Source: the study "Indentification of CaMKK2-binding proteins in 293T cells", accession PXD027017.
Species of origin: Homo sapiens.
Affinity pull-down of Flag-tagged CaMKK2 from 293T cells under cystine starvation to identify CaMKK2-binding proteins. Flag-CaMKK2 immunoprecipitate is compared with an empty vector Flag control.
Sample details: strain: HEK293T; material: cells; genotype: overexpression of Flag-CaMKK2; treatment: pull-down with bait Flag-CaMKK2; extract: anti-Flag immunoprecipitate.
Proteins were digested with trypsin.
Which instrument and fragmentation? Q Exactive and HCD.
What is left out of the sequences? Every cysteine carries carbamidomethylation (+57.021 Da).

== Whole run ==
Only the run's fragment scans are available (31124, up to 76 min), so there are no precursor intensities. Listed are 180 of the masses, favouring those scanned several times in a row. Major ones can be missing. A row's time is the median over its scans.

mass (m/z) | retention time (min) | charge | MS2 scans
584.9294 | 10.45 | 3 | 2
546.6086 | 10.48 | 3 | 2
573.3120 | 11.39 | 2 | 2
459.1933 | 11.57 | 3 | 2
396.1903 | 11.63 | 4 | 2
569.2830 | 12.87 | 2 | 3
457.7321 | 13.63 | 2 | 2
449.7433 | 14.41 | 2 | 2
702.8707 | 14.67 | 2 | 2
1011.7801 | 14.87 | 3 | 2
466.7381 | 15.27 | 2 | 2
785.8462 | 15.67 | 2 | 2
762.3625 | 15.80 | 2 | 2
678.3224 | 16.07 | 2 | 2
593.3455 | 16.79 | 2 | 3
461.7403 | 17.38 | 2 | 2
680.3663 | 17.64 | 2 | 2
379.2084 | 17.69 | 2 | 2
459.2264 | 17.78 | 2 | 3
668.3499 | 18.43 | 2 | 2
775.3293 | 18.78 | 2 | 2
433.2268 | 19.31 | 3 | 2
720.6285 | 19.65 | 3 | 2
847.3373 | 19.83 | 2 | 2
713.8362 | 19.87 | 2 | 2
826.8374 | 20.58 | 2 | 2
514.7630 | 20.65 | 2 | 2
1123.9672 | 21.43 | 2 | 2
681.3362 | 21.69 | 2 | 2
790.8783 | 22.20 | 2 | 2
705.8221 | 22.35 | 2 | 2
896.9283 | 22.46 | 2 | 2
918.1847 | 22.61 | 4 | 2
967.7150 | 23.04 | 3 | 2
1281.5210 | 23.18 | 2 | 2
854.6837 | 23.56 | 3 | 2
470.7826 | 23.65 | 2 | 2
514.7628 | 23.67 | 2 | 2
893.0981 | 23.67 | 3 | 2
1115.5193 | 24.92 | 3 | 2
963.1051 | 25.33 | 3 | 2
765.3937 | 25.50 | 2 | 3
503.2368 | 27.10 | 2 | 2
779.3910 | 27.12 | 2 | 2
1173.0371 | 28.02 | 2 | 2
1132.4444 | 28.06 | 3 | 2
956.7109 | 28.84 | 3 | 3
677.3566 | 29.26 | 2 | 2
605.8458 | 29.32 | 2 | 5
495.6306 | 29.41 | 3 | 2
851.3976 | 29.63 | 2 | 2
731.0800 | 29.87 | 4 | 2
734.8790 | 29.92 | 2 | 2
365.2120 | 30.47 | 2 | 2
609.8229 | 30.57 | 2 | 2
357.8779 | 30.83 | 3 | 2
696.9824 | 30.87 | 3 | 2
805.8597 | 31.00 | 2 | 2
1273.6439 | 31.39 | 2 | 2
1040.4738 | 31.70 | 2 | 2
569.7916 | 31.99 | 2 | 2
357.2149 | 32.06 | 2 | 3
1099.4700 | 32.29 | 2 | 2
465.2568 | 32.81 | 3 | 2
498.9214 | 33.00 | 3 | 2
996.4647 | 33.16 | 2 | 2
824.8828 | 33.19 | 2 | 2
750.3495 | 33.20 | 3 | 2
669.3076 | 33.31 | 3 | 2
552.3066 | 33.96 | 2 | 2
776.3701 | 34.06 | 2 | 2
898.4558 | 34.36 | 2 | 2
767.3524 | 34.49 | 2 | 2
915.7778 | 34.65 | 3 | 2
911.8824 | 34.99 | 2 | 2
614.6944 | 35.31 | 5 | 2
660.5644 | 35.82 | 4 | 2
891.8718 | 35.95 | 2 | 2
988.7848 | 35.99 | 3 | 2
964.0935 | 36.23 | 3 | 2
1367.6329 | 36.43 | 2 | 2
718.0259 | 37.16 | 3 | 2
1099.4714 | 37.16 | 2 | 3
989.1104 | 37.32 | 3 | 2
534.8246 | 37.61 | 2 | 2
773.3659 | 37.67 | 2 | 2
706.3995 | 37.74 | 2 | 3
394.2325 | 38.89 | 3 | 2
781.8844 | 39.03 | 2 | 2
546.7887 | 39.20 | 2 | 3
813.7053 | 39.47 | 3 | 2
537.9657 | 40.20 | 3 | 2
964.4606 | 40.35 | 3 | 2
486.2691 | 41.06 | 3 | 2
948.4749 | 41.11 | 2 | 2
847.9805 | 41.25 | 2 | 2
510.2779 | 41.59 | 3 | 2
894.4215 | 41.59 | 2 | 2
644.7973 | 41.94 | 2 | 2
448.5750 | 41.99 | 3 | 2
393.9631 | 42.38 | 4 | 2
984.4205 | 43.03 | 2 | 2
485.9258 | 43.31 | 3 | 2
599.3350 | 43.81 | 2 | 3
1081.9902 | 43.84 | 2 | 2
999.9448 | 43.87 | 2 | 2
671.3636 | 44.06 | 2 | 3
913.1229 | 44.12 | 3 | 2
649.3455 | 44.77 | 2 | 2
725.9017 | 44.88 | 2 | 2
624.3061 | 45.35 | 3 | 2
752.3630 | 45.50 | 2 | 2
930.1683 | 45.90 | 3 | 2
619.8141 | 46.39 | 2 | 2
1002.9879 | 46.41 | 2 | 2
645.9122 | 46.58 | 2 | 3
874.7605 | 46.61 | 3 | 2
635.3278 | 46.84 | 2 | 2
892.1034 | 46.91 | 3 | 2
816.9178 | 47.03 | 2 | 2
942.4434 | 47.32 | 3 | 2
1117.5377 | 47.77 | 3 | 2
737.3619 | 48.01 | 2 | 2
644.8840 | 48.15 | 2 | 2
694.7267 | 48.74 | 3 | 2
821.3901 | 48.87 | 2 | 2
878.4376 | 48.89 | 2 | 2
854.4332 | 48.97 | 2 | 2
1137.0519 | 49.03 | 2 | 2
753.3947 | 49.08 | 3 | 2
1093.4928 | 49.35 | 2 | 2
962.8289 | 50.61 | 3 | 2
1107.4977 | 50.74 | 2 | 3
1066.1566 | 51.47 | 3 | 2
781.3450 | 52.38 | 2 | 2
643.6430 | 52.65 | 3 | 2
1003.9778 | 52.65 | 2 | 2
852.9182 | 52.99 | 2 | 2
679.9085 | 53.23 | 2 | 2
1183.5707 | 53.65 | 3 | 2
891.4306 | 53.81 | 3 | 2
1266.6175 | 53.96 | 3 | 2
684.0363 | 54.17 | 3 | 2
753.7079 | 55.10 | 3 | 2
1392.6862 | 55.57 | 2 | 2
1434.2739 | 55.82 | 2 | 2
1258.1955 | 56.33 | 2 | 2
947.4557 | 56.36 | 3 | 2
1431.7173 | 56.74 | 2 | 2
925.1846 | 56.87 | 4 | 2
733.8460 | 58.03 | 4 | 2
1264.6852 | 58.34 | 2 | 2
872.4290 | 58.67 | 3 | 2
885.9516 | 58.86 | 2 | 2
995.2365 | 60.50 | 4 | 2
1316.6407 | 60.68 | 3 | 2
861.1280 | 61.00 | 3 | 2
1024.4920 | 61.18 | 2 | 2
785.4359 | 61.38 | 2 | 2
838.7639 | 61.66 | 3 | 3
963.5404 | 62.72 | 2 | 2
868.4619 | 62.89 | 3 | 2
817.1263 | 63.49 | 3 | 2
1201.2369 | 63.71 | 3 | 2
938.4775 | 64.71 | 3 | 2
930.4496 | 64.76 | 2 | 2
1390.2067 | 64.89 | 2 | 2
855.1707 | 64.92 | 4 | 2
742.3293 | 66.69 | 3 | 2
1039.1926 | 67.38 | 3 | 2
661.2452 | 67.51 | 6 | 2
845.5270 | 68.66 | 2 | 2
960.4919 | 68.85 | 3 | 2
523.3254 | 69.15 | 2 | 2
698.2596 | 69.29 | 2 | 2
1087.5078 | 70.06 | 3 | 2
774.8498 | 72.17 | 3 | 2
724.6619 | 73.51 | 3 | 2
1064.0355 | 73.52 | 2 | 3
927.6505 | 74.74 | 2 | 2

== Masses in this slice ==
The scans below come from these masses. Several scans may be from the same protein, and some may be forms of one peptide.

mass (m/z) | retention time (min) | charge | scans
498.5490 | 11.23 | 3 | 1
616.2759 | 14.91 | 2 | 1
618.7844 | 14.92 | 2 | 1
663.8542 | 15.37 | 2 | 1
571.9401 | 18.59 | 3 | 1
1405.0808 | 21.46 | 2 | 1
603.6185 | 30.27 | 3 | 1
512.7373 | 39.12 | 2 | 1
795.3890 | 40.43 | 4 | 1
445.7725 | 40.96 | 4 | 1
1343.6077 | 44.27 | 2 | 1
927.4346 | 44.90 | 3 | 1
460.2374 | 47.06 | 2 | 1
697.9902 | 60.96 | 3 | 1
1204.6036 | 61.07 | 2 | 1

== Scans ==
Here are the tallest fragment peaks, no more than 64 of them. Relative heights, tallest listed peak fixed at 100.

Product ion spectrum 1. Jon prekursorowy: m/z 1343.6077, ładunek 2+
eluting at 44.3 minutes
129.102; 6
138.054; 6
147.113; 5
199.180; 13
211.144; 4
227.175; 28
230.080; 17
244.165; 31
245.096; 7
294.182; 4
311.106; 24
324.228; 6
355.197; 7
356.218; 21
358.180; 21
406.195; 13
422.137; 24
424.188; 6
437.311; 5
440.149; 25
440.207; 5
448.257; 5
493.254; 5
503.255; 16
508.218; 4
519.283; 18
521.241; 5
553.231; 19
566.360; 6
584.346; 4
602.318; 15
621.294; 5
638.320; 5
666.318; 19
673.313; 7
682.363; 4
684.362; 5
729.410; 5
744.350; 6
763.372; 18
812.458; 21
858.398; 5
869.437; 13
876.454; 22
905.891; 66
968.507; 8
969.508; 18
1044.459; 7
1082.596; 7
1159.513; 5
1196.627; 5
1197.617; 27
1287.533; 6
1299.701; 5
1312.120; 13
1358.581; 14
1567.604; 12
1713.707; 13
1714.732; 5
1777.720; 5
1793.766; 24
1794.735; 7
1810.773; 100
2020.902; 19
Identified fragments: 1810.77 y17, 905.89 y17++, 244.17 y2, 227.18 b2, 440.15 internal EYM[+15.9949], 311.11 internal YM[+15.9949], 1793.77 y17-NH3, 422.14 internal EYM[+15.9949]-H2O, 876.45 b7, 358.18 internal M[+15.9949]PL, 356.22 b3, 812.46 b7-CH4SO, 666.32 b5, 553.23 internal LEYM[+15.9949], 2020.90 y19, 519.28 b4, 763.37 b6, 602.32 b5-CH4SO, 1358.58 y13, 1713.71 y16, 199.18 a2, 406.20 internal LEY, 1044.46 y10, 673.31 y6, 355.20 y3-H2O, 245.10 internal M[+15.9949]P, 1287.53 y12, 744.35 y7, 129.10 y1-H2O, 638.32 a5, 521.24 internal YM[+15.9949]PL, 858.40 y8, 147.11 y1, 211.14 internal PL
Interpretation: LLEYM[+15.9949]PLPPEEAENGENAGNEEPK
Probability correct: 0.99
From: Apoptosis inhibitor 5 (API5, Q9BZZ5)

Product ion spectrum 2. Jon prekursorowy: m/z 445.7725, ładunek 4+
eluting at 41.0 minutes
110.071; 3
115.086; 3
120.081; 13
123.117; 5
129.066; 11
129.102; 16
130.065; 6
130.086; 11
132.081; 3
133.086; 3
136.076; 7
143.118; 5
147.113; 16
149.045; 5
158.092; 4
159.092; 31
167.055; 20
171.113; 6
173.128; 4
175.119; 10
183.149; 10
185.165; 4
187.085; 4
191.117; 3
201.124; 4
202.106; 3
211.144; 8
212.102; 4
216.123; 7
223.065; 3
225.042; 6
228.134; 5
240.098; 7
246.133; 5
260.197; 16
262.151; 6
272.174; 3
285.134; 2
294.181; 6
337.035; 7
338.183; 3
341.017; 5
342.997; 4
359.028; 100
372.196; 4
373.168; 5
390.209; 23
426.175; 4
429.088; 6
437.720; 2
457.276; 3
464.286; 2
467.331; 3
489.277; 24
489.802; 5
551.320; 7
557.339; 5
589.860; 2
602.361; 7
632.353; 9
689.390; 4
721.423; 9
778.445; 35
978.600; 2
Identified fragments: 489.28 y4, 390.21 y3, 129.10 b2++, 175.12 y1, 602.36 y5, 262.15 y2, 489.80 b9++, 689.39 y6, 372.20 y3-H2O, 158.09 y1-NH3, 467.33 b4, 589.86 b11++, 978.60 b9
Interpretation: KKPLPLVSDLSLVQSR
Probability correct: 0.99
From: Protein unc-13 homolog B (UNC13B, O14795)

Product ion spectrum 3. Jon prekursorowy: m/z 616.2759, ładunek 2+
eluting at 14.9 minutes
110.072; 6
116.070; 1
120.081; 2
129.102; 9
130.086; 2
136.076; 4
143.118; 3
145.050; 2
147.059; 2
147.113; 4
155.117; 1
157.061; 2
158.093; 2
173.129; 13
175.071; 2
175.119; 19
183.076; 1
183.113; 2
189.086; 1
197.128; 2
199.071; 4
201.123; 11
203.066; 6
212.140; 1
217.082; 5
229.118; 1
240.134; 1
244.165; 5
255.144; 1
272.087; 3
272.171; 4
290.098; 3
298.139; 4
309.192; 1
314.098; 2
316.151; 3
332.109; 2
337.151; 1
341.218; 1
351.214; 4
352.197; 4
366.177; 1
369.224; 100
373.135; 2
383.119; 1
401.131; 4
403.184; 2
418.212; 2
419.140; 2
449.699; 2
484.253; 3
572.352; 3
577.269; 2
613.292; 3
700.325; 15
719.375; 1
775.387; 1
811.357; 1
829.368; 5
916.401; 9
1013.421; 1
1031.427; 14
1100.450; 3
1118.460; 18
Identified fragments: 369.22 y3, 175.12 y1, 1118.46 y10, 700.33 y6, 1031.43 y9, 173.13 a2, 201.12 b2, 916.40 y8, 203.07 internal SD, 829.37 y7, 217.08 internal SE, 352.20 y3-NH3, 351.21 y3-H2O, 199.07 internal SE-H2O, 272.17 y2, 298.14 b3-H2O, 484.25 y4, 290.10 internal SDS, 272.09 internal SDS-H2O, 1100.45 y10-H2O, 613.29 y5, 316.15 b3, 175.07 internal SD-CO, 419.14 internal SDSE, 332.11 internal DSE, 183.11 b2-H2O, 314.10 internal DSE-H2O, 158.09 y1-NH3, 403.18 b4, 449.70 y8-H2O++, 189.09 internal SE-CO, 255.14 y2-NH3, 811.36 y7-H2O, 1013.42 y9-H2O
Interpretation: ISDSESEDPPR
Probability correct: 0.99
From: Protein IWS1 homolog (IWS1, Q96ST2)

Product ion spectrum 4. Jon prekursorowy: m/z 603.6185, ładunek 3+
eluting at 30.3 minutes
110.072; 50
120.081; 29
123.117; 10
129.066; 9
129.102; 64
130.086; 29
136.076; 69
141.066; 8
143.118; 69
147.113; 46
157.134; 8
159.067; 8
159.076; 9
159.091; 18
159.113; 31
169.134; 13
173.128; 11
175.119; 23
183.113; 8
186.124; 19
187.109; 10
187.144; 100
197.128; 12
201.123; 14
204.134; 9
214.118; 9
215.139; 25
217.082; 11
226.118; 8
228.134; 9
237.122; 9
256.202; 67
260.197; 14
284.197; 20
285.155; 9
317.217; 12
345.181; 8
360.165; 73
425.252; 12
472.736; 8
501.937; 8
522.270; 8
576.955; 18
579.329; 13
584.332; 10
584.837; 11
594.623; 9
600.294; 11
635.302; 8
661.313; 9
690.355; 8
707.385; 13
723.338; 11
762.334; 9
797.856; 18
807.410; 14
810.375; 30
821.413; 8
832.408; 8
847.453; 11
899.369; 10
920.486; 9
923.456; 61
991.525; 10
Identified fragments: 187.14 a2, 129.10 y1-H2O, 147.11 y1, 130.09 y1-NH3, 215.14 b2, 797.86 y15++, 197.13 b2-H2O, 847.45 y8, 661.31 y12++, 762.33 y14++
Interpretation: TIASDSEEEAGKELSDK
Probability correct: 0.90
From: Protein IWS1 homolog (IWS1, Q96ST2)

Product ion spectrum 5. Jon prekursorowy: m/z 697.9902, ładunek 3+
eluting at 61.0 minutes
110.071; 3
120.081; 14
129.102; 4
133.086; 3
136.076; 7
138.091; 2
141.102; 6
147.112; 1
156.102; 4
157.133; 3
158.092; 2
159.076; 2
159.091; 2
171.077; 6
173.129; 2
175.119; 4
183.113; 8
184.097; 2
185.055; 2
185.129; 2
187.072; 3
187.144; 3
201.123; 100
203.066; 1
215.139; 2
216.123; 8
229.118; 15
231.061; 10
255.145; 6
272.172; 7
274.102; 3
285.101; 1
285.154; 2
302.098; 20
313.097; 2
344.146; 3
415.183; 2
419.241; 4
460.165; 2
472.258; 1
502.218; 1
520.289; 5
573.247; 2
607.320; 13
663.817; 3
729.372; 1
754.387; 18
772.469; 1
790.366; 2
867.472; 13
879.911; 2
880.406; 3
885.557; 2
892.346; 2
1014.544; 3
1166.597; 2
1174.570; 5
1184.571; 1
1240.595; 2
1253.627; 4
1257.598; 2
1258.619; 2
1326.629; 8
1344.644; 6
Identified fragments: -
Interpretation: unknown

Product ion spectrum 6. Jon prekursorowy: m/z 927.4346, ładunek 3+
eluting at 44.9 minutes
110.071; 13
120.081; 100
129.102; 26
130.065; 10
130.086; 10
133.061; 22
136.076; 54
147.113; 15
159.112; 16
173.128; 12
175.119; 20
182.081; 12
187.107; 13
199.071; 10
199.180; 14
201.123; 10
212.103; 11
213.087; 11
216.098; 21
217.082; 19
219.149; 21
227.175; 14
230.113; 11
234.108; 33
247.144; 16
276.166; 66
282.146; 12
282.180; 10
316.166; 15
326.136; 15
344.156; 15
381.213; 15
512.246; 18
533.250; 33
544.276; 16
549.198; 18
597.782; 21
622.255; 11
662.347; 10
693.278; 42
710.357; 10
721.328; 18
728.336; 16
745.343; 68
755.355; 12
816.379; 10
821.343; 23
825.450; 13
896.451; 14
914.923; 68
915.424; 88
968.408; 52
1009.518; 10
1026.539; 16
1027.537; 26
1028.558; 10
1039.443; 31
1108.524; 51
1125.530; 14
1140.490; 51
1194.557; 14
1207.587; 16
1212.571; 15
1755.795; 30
Identified fragments: 120.08 Imm-F, 968.41 y7, 1108.52 b10-NH3, 1140.49 y9, 693.28 y5, 533.25 y4, 1039.44 y8, 821.34 y6, 597.78 b11-H2O++, 175.12 y1, 1212.57 b11, 199.18 a2, 1194.56 b11-H2O, 1125.53 b10, 227.18 b2, 110.07 Imm-H, 755.36 b14-H2O++, 710.36 b6
Interpretation: ILVSHCATNESVESITAFQCPTCR
Probability correct: 0.90
From: E3 ubiquitin-protein ligase Midline-1 (MID1, O15344)

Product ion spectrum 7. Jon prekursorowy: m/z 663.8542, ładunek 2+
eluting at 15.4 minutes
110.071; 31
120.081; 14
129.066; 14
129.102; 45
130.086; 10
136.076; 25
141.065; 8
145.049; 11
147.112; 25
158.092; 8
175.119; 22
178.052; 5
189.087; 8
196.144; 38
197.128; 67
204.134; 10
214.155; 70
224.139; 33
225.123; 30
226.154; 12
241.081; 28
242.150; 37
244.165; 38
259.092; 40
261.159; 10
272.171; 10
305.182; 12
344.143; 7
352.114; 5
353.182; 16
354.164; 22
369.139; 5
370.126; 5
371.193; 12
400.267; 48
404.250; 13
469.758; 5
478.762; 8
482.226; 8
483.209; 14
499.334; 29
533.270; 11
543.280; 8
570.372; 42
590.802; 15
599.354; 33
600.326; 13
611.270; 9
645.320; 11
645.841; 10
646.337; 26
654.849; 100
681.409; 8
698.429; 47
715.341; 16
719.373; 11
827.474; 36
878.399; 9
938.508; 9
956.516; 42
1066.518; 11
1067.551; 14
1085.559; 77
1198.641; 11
Identified fragments: 654.85 p-H2O++, 1085.56 y9, 214.16 a2, 400.27 y3, 698.43 y6, 129.10 y1-H2O, 956.52 y8, 570.37 y5, 259.09 internal EE, 244.17 y2, 242.15 b2, 827.47 y7, 224.14 b2-H2O, 225.12 b2-NH3, 499.33 y4, 241.08 internal EE-H2O, 147.11 y1, 354.16 b3-NH3, 353.18 b3-H2O, 590.80 b10++, 483.21 b4-NH3, 1067.55 y9-H2O, 226.15 y2-H2O, 371.19 b3, 1198.64 y10, 1066.52 b9-NH3, 533.27 b9-H2O++, 130.09 y1-NH3, 611.27 b5-H2O, 938.51 y8-H2O, 681.41 y6-NH3, 482.23 b4-H2O, 543.28 y9++, 478.76 y8++, 469.76 y8-H2O++
Interpretation: QLEEEQAVRPK
Probability correct: 0.99
From: G2/mitotic-specific cyclin-B1 (CCNB1, P14635)

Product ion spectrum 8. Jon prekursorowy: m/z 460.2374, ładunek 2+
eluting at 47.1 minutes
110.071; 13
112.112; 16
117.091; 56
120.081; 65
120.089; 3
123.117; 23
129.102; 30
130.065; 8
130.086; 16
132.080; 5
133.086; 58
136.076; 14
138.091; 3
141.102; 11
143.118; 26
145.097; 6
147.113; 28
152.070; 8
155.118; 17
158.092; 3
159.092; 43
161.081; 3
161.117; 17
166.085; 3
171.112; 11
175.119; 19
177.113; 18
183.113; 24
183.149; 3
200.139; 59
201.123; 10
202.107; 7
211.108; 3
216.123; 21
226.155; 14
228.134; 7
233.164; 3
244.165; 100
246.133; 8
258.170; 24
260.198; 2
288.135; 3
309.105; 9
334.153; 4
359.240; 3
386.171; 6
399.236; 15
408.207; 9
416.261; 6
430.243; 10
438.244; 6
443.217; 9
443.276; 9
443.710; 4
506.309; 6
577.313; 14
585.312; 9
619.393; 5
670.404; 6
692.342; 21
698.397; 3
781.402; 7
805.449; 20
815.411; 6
Identified fragments: 244.17 y2, 120.08 Imm-F, 200.14 a2, 159.09 Imm-W, 129.10 y1-H2O, 147.11 y1, 692.34 y5, 130.09 y1-NH3, 577.31 y4, 226.16 y2-H2O, 430.24 y3, 228.13 b2, 211.11 b2-NH3
Interpretation: NLDFWPK
Probability correct: 0.95
From: Protein unc-13 homolog B (UNC13B, O14795)

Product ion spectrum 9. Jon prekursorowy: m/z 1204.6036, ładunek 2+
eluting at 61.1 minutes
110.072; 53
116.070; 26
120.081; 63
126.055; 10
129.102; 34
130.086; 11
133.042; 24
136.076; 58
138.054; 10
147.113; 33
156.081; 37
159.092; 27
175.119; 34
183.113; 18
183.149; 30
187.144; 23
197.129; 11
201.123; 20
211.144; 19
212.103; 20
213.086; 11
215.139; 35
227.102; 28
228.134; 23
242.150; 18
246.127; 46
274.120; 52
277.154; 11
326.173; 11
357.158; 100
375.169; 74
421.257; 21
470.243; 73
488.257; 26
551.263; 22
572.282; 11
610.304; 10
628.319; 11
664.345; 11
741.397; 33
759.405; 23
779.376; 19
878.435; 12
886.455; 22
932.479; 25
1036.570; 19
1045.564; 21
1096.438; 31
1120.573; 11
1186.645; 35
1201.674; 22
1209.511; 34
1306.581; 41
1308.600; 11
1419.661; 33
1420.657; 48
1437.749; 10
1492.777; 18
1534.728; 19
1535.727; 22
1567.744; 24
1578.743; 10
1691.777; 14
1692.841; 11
Identified fragments: 357.16 b3-H2O, 375.17 b3, 470.24 b4-H2O, 110.07 Imm-H, 274.12 b2, 1420.66 y12-NH3, 246.13 a2, 1306.58 y11-H2O, 215.14 internal LT, 1209.51 y10-H2O, 741.40 b7-H2O, 1419.66 y12-H2O, 116.07 y1, 488.26 b4, 133.04 a1, 187.14 internal LT-CO, 759.41 b7, 1535.73 y13 13C, 211.14 y2-H2O, 1534.73 y13, 242.15 internal QL, 197.13 internal LT-H2O, 326.17 internal IPD, 213.09 internal PD
Interpretation: CLTIITGLPIPDHLDCTEQLP as its M+2 isotope
Probability correct: 0.85
From: E3 ubiquitin-protein ligase Midline-1 (MID1, O15344)

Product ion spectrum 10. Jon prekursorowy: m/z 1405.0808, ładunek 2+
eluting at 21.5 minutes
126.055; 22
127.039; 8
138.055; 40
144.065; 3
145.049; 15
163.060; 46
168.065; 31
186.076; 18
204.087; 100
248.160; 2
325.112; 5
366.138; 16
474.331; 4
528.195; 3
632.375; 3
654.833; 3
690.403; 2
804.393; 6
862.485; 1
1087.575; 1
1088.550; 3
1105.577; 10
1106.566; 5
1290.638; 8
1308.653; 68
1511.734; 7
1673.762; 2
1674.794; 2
Identified fragments: 204.09 HexNAc, 1308.65 Y1, 138.06 HexNAc fragment, 168.07 HexNAc-2H2O, 186.08 HexNAc-H2O, 366.14 HexHexNAc, 1105.58 Y0, 1511.73 Y2, 474.33 y4, 144.07 HexNAc fragment, 528.20 Hex2HexNAc, 654.83 Y1++, 690.40 y6, 248.16 y2, 1673.76 Y3, 862.49 y8
Interpretation: EN[+1702.5813]ATTDLLTK as its M+1 isotope
Probability correct: 0.90
From: Progranulin (GRN, P28799)

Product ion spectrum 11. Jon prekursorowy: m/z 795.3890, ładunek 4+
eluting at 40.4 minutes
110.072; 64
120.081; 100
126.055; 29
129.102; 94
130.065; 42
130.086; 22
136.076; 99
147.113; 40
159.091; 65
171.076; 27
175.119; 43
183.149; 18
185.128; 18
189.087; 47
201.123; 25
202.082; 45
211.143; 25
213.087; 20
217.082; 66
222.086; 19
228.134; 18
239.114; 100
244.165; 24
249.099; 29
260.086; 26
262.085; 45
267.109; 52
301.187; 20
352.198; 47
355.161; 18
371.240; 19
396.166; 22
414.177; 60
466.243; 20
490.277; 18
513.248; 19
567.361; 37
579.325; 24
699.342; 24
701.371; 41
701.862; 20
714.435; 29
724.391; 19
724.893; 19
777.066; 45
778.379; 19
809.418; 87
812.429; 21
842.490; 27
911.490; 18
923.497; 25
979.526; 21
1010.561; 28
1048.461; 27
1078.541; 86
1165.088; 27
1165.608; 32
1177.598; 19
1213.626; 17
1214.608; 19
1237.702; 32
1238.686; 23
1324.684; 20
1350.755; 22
Identified fragments: 120.08 Imm-F, 136.08 Imm-Y, 809.42 y22+++, 217.08 b2, 110.07 Imm-H, 189.09 a2, 777.07 y21+++, 175.12 y1, 567.36 y5, 714.44 y6, 1165.09 y21++, 842.49 y7, 724.89 y13++ 13C, 371.24 y3, 724.39 y13++, 490.28 y8++, 1213.63 y22++
Interpretation: SETSNSFPPPYHTASQPNASVHQFPVPVR
Probability correct: 0.90
From: Protein unc-13 homolog B (UNC13B, O14795)

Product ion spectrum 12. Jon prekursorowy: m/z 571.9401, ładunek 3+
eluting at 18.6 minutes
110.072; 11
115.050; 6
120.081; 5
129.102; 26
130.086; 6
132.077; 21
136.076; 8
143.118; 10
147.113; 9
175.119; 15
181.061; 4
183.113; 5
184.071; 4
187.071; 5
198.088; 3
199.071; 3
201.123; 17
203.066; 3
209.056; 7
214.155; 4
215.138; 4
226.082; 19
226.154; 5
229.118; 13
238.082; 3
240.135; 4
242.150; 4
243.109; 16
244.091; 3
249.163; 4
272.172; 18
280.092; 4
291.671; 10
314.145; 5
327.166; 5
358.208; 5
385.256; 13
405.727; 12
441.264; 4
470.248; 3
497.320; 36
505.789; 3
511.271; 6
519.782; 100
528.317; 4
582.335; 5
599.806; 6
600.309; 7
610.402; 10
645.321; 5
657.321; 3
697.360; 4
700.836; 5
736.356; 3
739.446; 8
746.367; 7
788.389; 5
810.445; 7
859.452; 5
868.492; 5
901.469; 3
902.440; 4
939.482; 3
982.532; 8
Identified fragments: 497.32 y4, 226.08 b2-NH3, 272.17 y2, 243.11 b2, 175.12 y1, 610.40 y5, 739.45 y6, 982.53 y8, 600.31 y10++ 13C, 599.81 y10++, 868.49 y7, 314.15 b3, 700.84 y12++, 249.16 y4++, 736.36 y13++, 657.32 y11++
Interpretation: NQASDSENEELPKPR
Probability correct: 0.99
From: Protein IWS1 homolog (IWS1, Q96ST2)

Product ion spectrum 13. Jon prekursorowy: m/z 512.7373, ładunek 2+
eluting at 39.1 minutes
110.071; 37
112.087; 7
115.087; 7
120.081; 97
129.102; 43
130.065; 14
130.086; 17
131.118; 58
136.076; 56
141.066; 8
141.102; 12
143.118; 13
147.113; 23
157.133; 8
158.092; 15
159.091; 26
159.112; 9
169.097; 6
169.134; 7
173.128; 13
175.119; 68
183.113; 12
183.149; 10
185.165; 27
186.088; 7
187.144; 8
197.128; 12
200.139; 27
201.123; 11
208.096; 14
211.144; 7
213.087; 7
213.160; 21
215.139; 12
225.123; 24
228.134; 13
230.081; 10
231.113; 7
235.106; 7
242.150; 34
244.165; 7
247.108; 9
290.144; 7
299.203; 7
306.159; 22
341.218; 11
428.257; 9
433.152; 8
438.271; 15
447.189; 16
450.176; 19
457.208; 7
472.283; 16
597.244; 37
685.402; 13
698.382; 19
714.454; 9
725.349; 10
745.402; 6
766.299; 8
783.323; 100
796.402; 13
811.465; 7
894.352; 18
Identified fragments: 783.32 y5, 120.08 Imm-F, 175.12 y1, 597.24 y4, 242.15 b2, 159.09 Imm-W, 225.12 b2-NH3, 450.18 y3, 894.35 y6-NH3, 447.19 y6-H2O++, 158.09 y1-NH3, 433.15 y3-NH3, 766.30 y5-NH3, 290.14 y2, 112.09 Imm-R-NH3
Interpretation: LQWFCDR
Probability correct: 0.99
From: Leucine-rich PPR motif-containing protein, mitochondrial (LRPPRC, P42704)

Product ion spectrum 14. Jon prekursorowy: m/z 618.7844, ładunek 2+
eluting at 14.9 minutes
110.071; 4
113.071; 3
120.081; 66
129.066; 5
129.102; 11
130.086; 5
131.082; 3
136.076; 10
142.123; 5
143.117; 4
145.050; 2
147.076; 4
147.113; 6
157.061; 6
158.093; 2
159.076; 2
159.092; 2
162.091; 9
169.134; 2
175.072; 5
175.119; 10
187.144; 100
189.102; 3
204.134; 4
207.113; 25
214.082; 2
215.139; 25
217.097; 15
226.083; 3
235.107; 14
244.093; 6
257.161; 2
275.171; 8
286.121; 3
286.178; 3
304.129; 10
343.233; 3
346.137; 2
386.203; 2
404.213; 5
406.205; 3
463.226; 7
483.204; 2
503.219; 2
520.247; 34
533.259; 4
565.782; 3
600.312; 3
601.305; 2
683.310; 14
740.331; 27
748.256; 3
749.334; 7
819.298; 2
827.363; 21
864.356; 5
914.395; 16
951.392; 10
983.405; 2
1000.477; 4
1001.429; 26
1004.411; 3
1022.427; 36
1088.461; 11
Compared with scan 4, this peptide measures about 572.28 Da lighter. Recurring here: scan 4's b2 and y1. Shifted by that mass: that scan's y8 to 275.17 (y3 here).
Identified fragments: 187.14 a2, 1022.43 y10, 215.14 b2, 129.10 y1-H2O, 951.39 y9, 275.17 y3, 749.33 y7, 147.11 y1, 130.09 y1-NH3, 404.21 y4, 864.36 y8, 533.26 y5, 204.13 y2, 1004.41 y10-H2O, 286.18 b3, 386.20 y4-H2O, 257.16 y3-H2O
Interpretation: TIASDSEEEAGK
Probability correct: 0.99
From: Protein IWS1 homolog (IWS1, Q96ST2)
Probably mixed in: FSSSSGYGGGSSR, charge 2, m/z 618.27; its peaks: 175.12 y1, 235.11 b2, 406.21 y4, 463.23 y5, 520.25 y6, 683.31 y7, 740.33 y8, 827.36 y9, 914.40 y10, 1001.43 y11, 1088.46 y12

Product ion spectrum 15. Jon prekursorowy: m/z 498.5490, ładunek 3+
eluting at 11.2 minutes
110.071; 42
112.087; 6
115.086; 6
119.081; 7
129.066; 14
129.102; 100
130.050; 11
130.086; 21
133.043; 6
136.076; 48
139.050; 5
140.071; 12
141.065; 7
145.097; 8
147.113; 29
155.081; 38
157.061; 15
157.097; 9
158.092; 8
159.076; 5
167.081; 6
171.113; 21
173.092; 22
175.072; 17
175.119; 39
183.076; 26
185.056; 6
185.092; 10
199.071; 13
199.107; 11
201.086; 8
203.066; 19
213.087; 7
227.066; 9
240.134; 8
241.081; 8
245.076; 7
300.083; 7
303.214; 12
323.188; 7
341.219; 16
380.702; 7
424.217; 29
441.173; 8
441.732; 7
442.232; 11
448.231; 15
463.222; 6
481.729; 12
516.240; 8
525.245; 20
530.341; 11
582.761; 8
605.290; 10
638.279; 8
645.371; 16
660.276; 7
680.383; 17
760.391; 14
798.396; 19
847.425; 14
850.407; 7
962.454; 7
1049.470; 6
Identified fragments: 175.12 y1, 424.22 y7++, 183.08 b2-H2O, 173.09 a2, 525.25 y9++, 645.37 y5, 847.43 y7, 760.39 y6, 481.73 y8++, 303.21 y2, 530.34 y4, 201.09 b2, 158.09 y1-NH3, 582.76 y10++, 638.28 y11-H2O++, 516.24 y9-H2O++, 380.70 y6++, 962.45 y8, 323.19 y5++, 112.09 Imm-R-NH3
Interpretation: EAEDSDSDDNIKR
Probability correct: 0.99
From: Protein IWS1 homolog (IWS1, Q96ST2)

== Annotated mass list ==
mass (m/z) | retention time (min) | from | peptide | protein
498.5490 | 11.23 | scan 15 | EAEDSDSDDNIKR | IWS1
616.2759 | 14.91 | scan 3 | ISDSESEDPPR | IWS1
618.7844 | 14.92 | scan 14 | TIASDSEEEAGK | IWS1
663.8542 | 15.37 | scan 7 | QLEEEQAVRPK | CCNB1
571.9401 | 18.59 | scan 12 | NQASDSENEELPKPR | IWS1
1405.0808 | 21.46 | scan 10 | EN[+1702.5813]ATTDLLTK as its M+1 isotope | GRN
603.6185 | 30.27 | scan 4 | TIASDSEEEAGKELSDK | IWS1
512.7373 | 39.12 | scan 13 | LQWFCDR | LRPPRC
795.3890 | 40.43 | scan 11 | SETSNSFPPPYHTASQPNASVHQFPVPVR | UNC13B
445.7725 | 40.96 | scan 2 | KKPLPLVSDLSLVQSR | UNC13B
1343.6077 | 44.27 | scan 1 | LLEYM[+15.9949]PLPPEEAENGENAGNEEPK | API5
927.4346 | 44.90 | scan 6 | ILVSHCATNESVESITAFQCPTCR | MID1
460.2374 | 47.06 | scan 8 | NLDFWPK | UNC13B
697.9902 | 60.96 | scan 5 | no label | -
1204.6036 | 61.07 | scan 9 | CLTIITGLPIPDHLDCTEQLP as its M+2 isotope | MID1

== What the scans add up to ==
- Scans 2, 8 and 11: 3 peptides of Protein unc-13 homolog B (UNC13B, O14795). These scans cover residues 193-221, 422-437 and 964-970 of its 1591 residues.
- Scans 3, 4, 12, 14 and 15: 5 peptides of Protein IWS1 homolog (IWS1, Q96ST2). These scans cover residues 247-257, 284-298, 435-451 and 507-519 of its 819 residues.
- Scans 6 and 9: 2 peptides of E3 ubiquitin-protein ligase Midline-1 (MID1, O15344). These scans cover residues 37-60 and 647-667 of its 667 residues.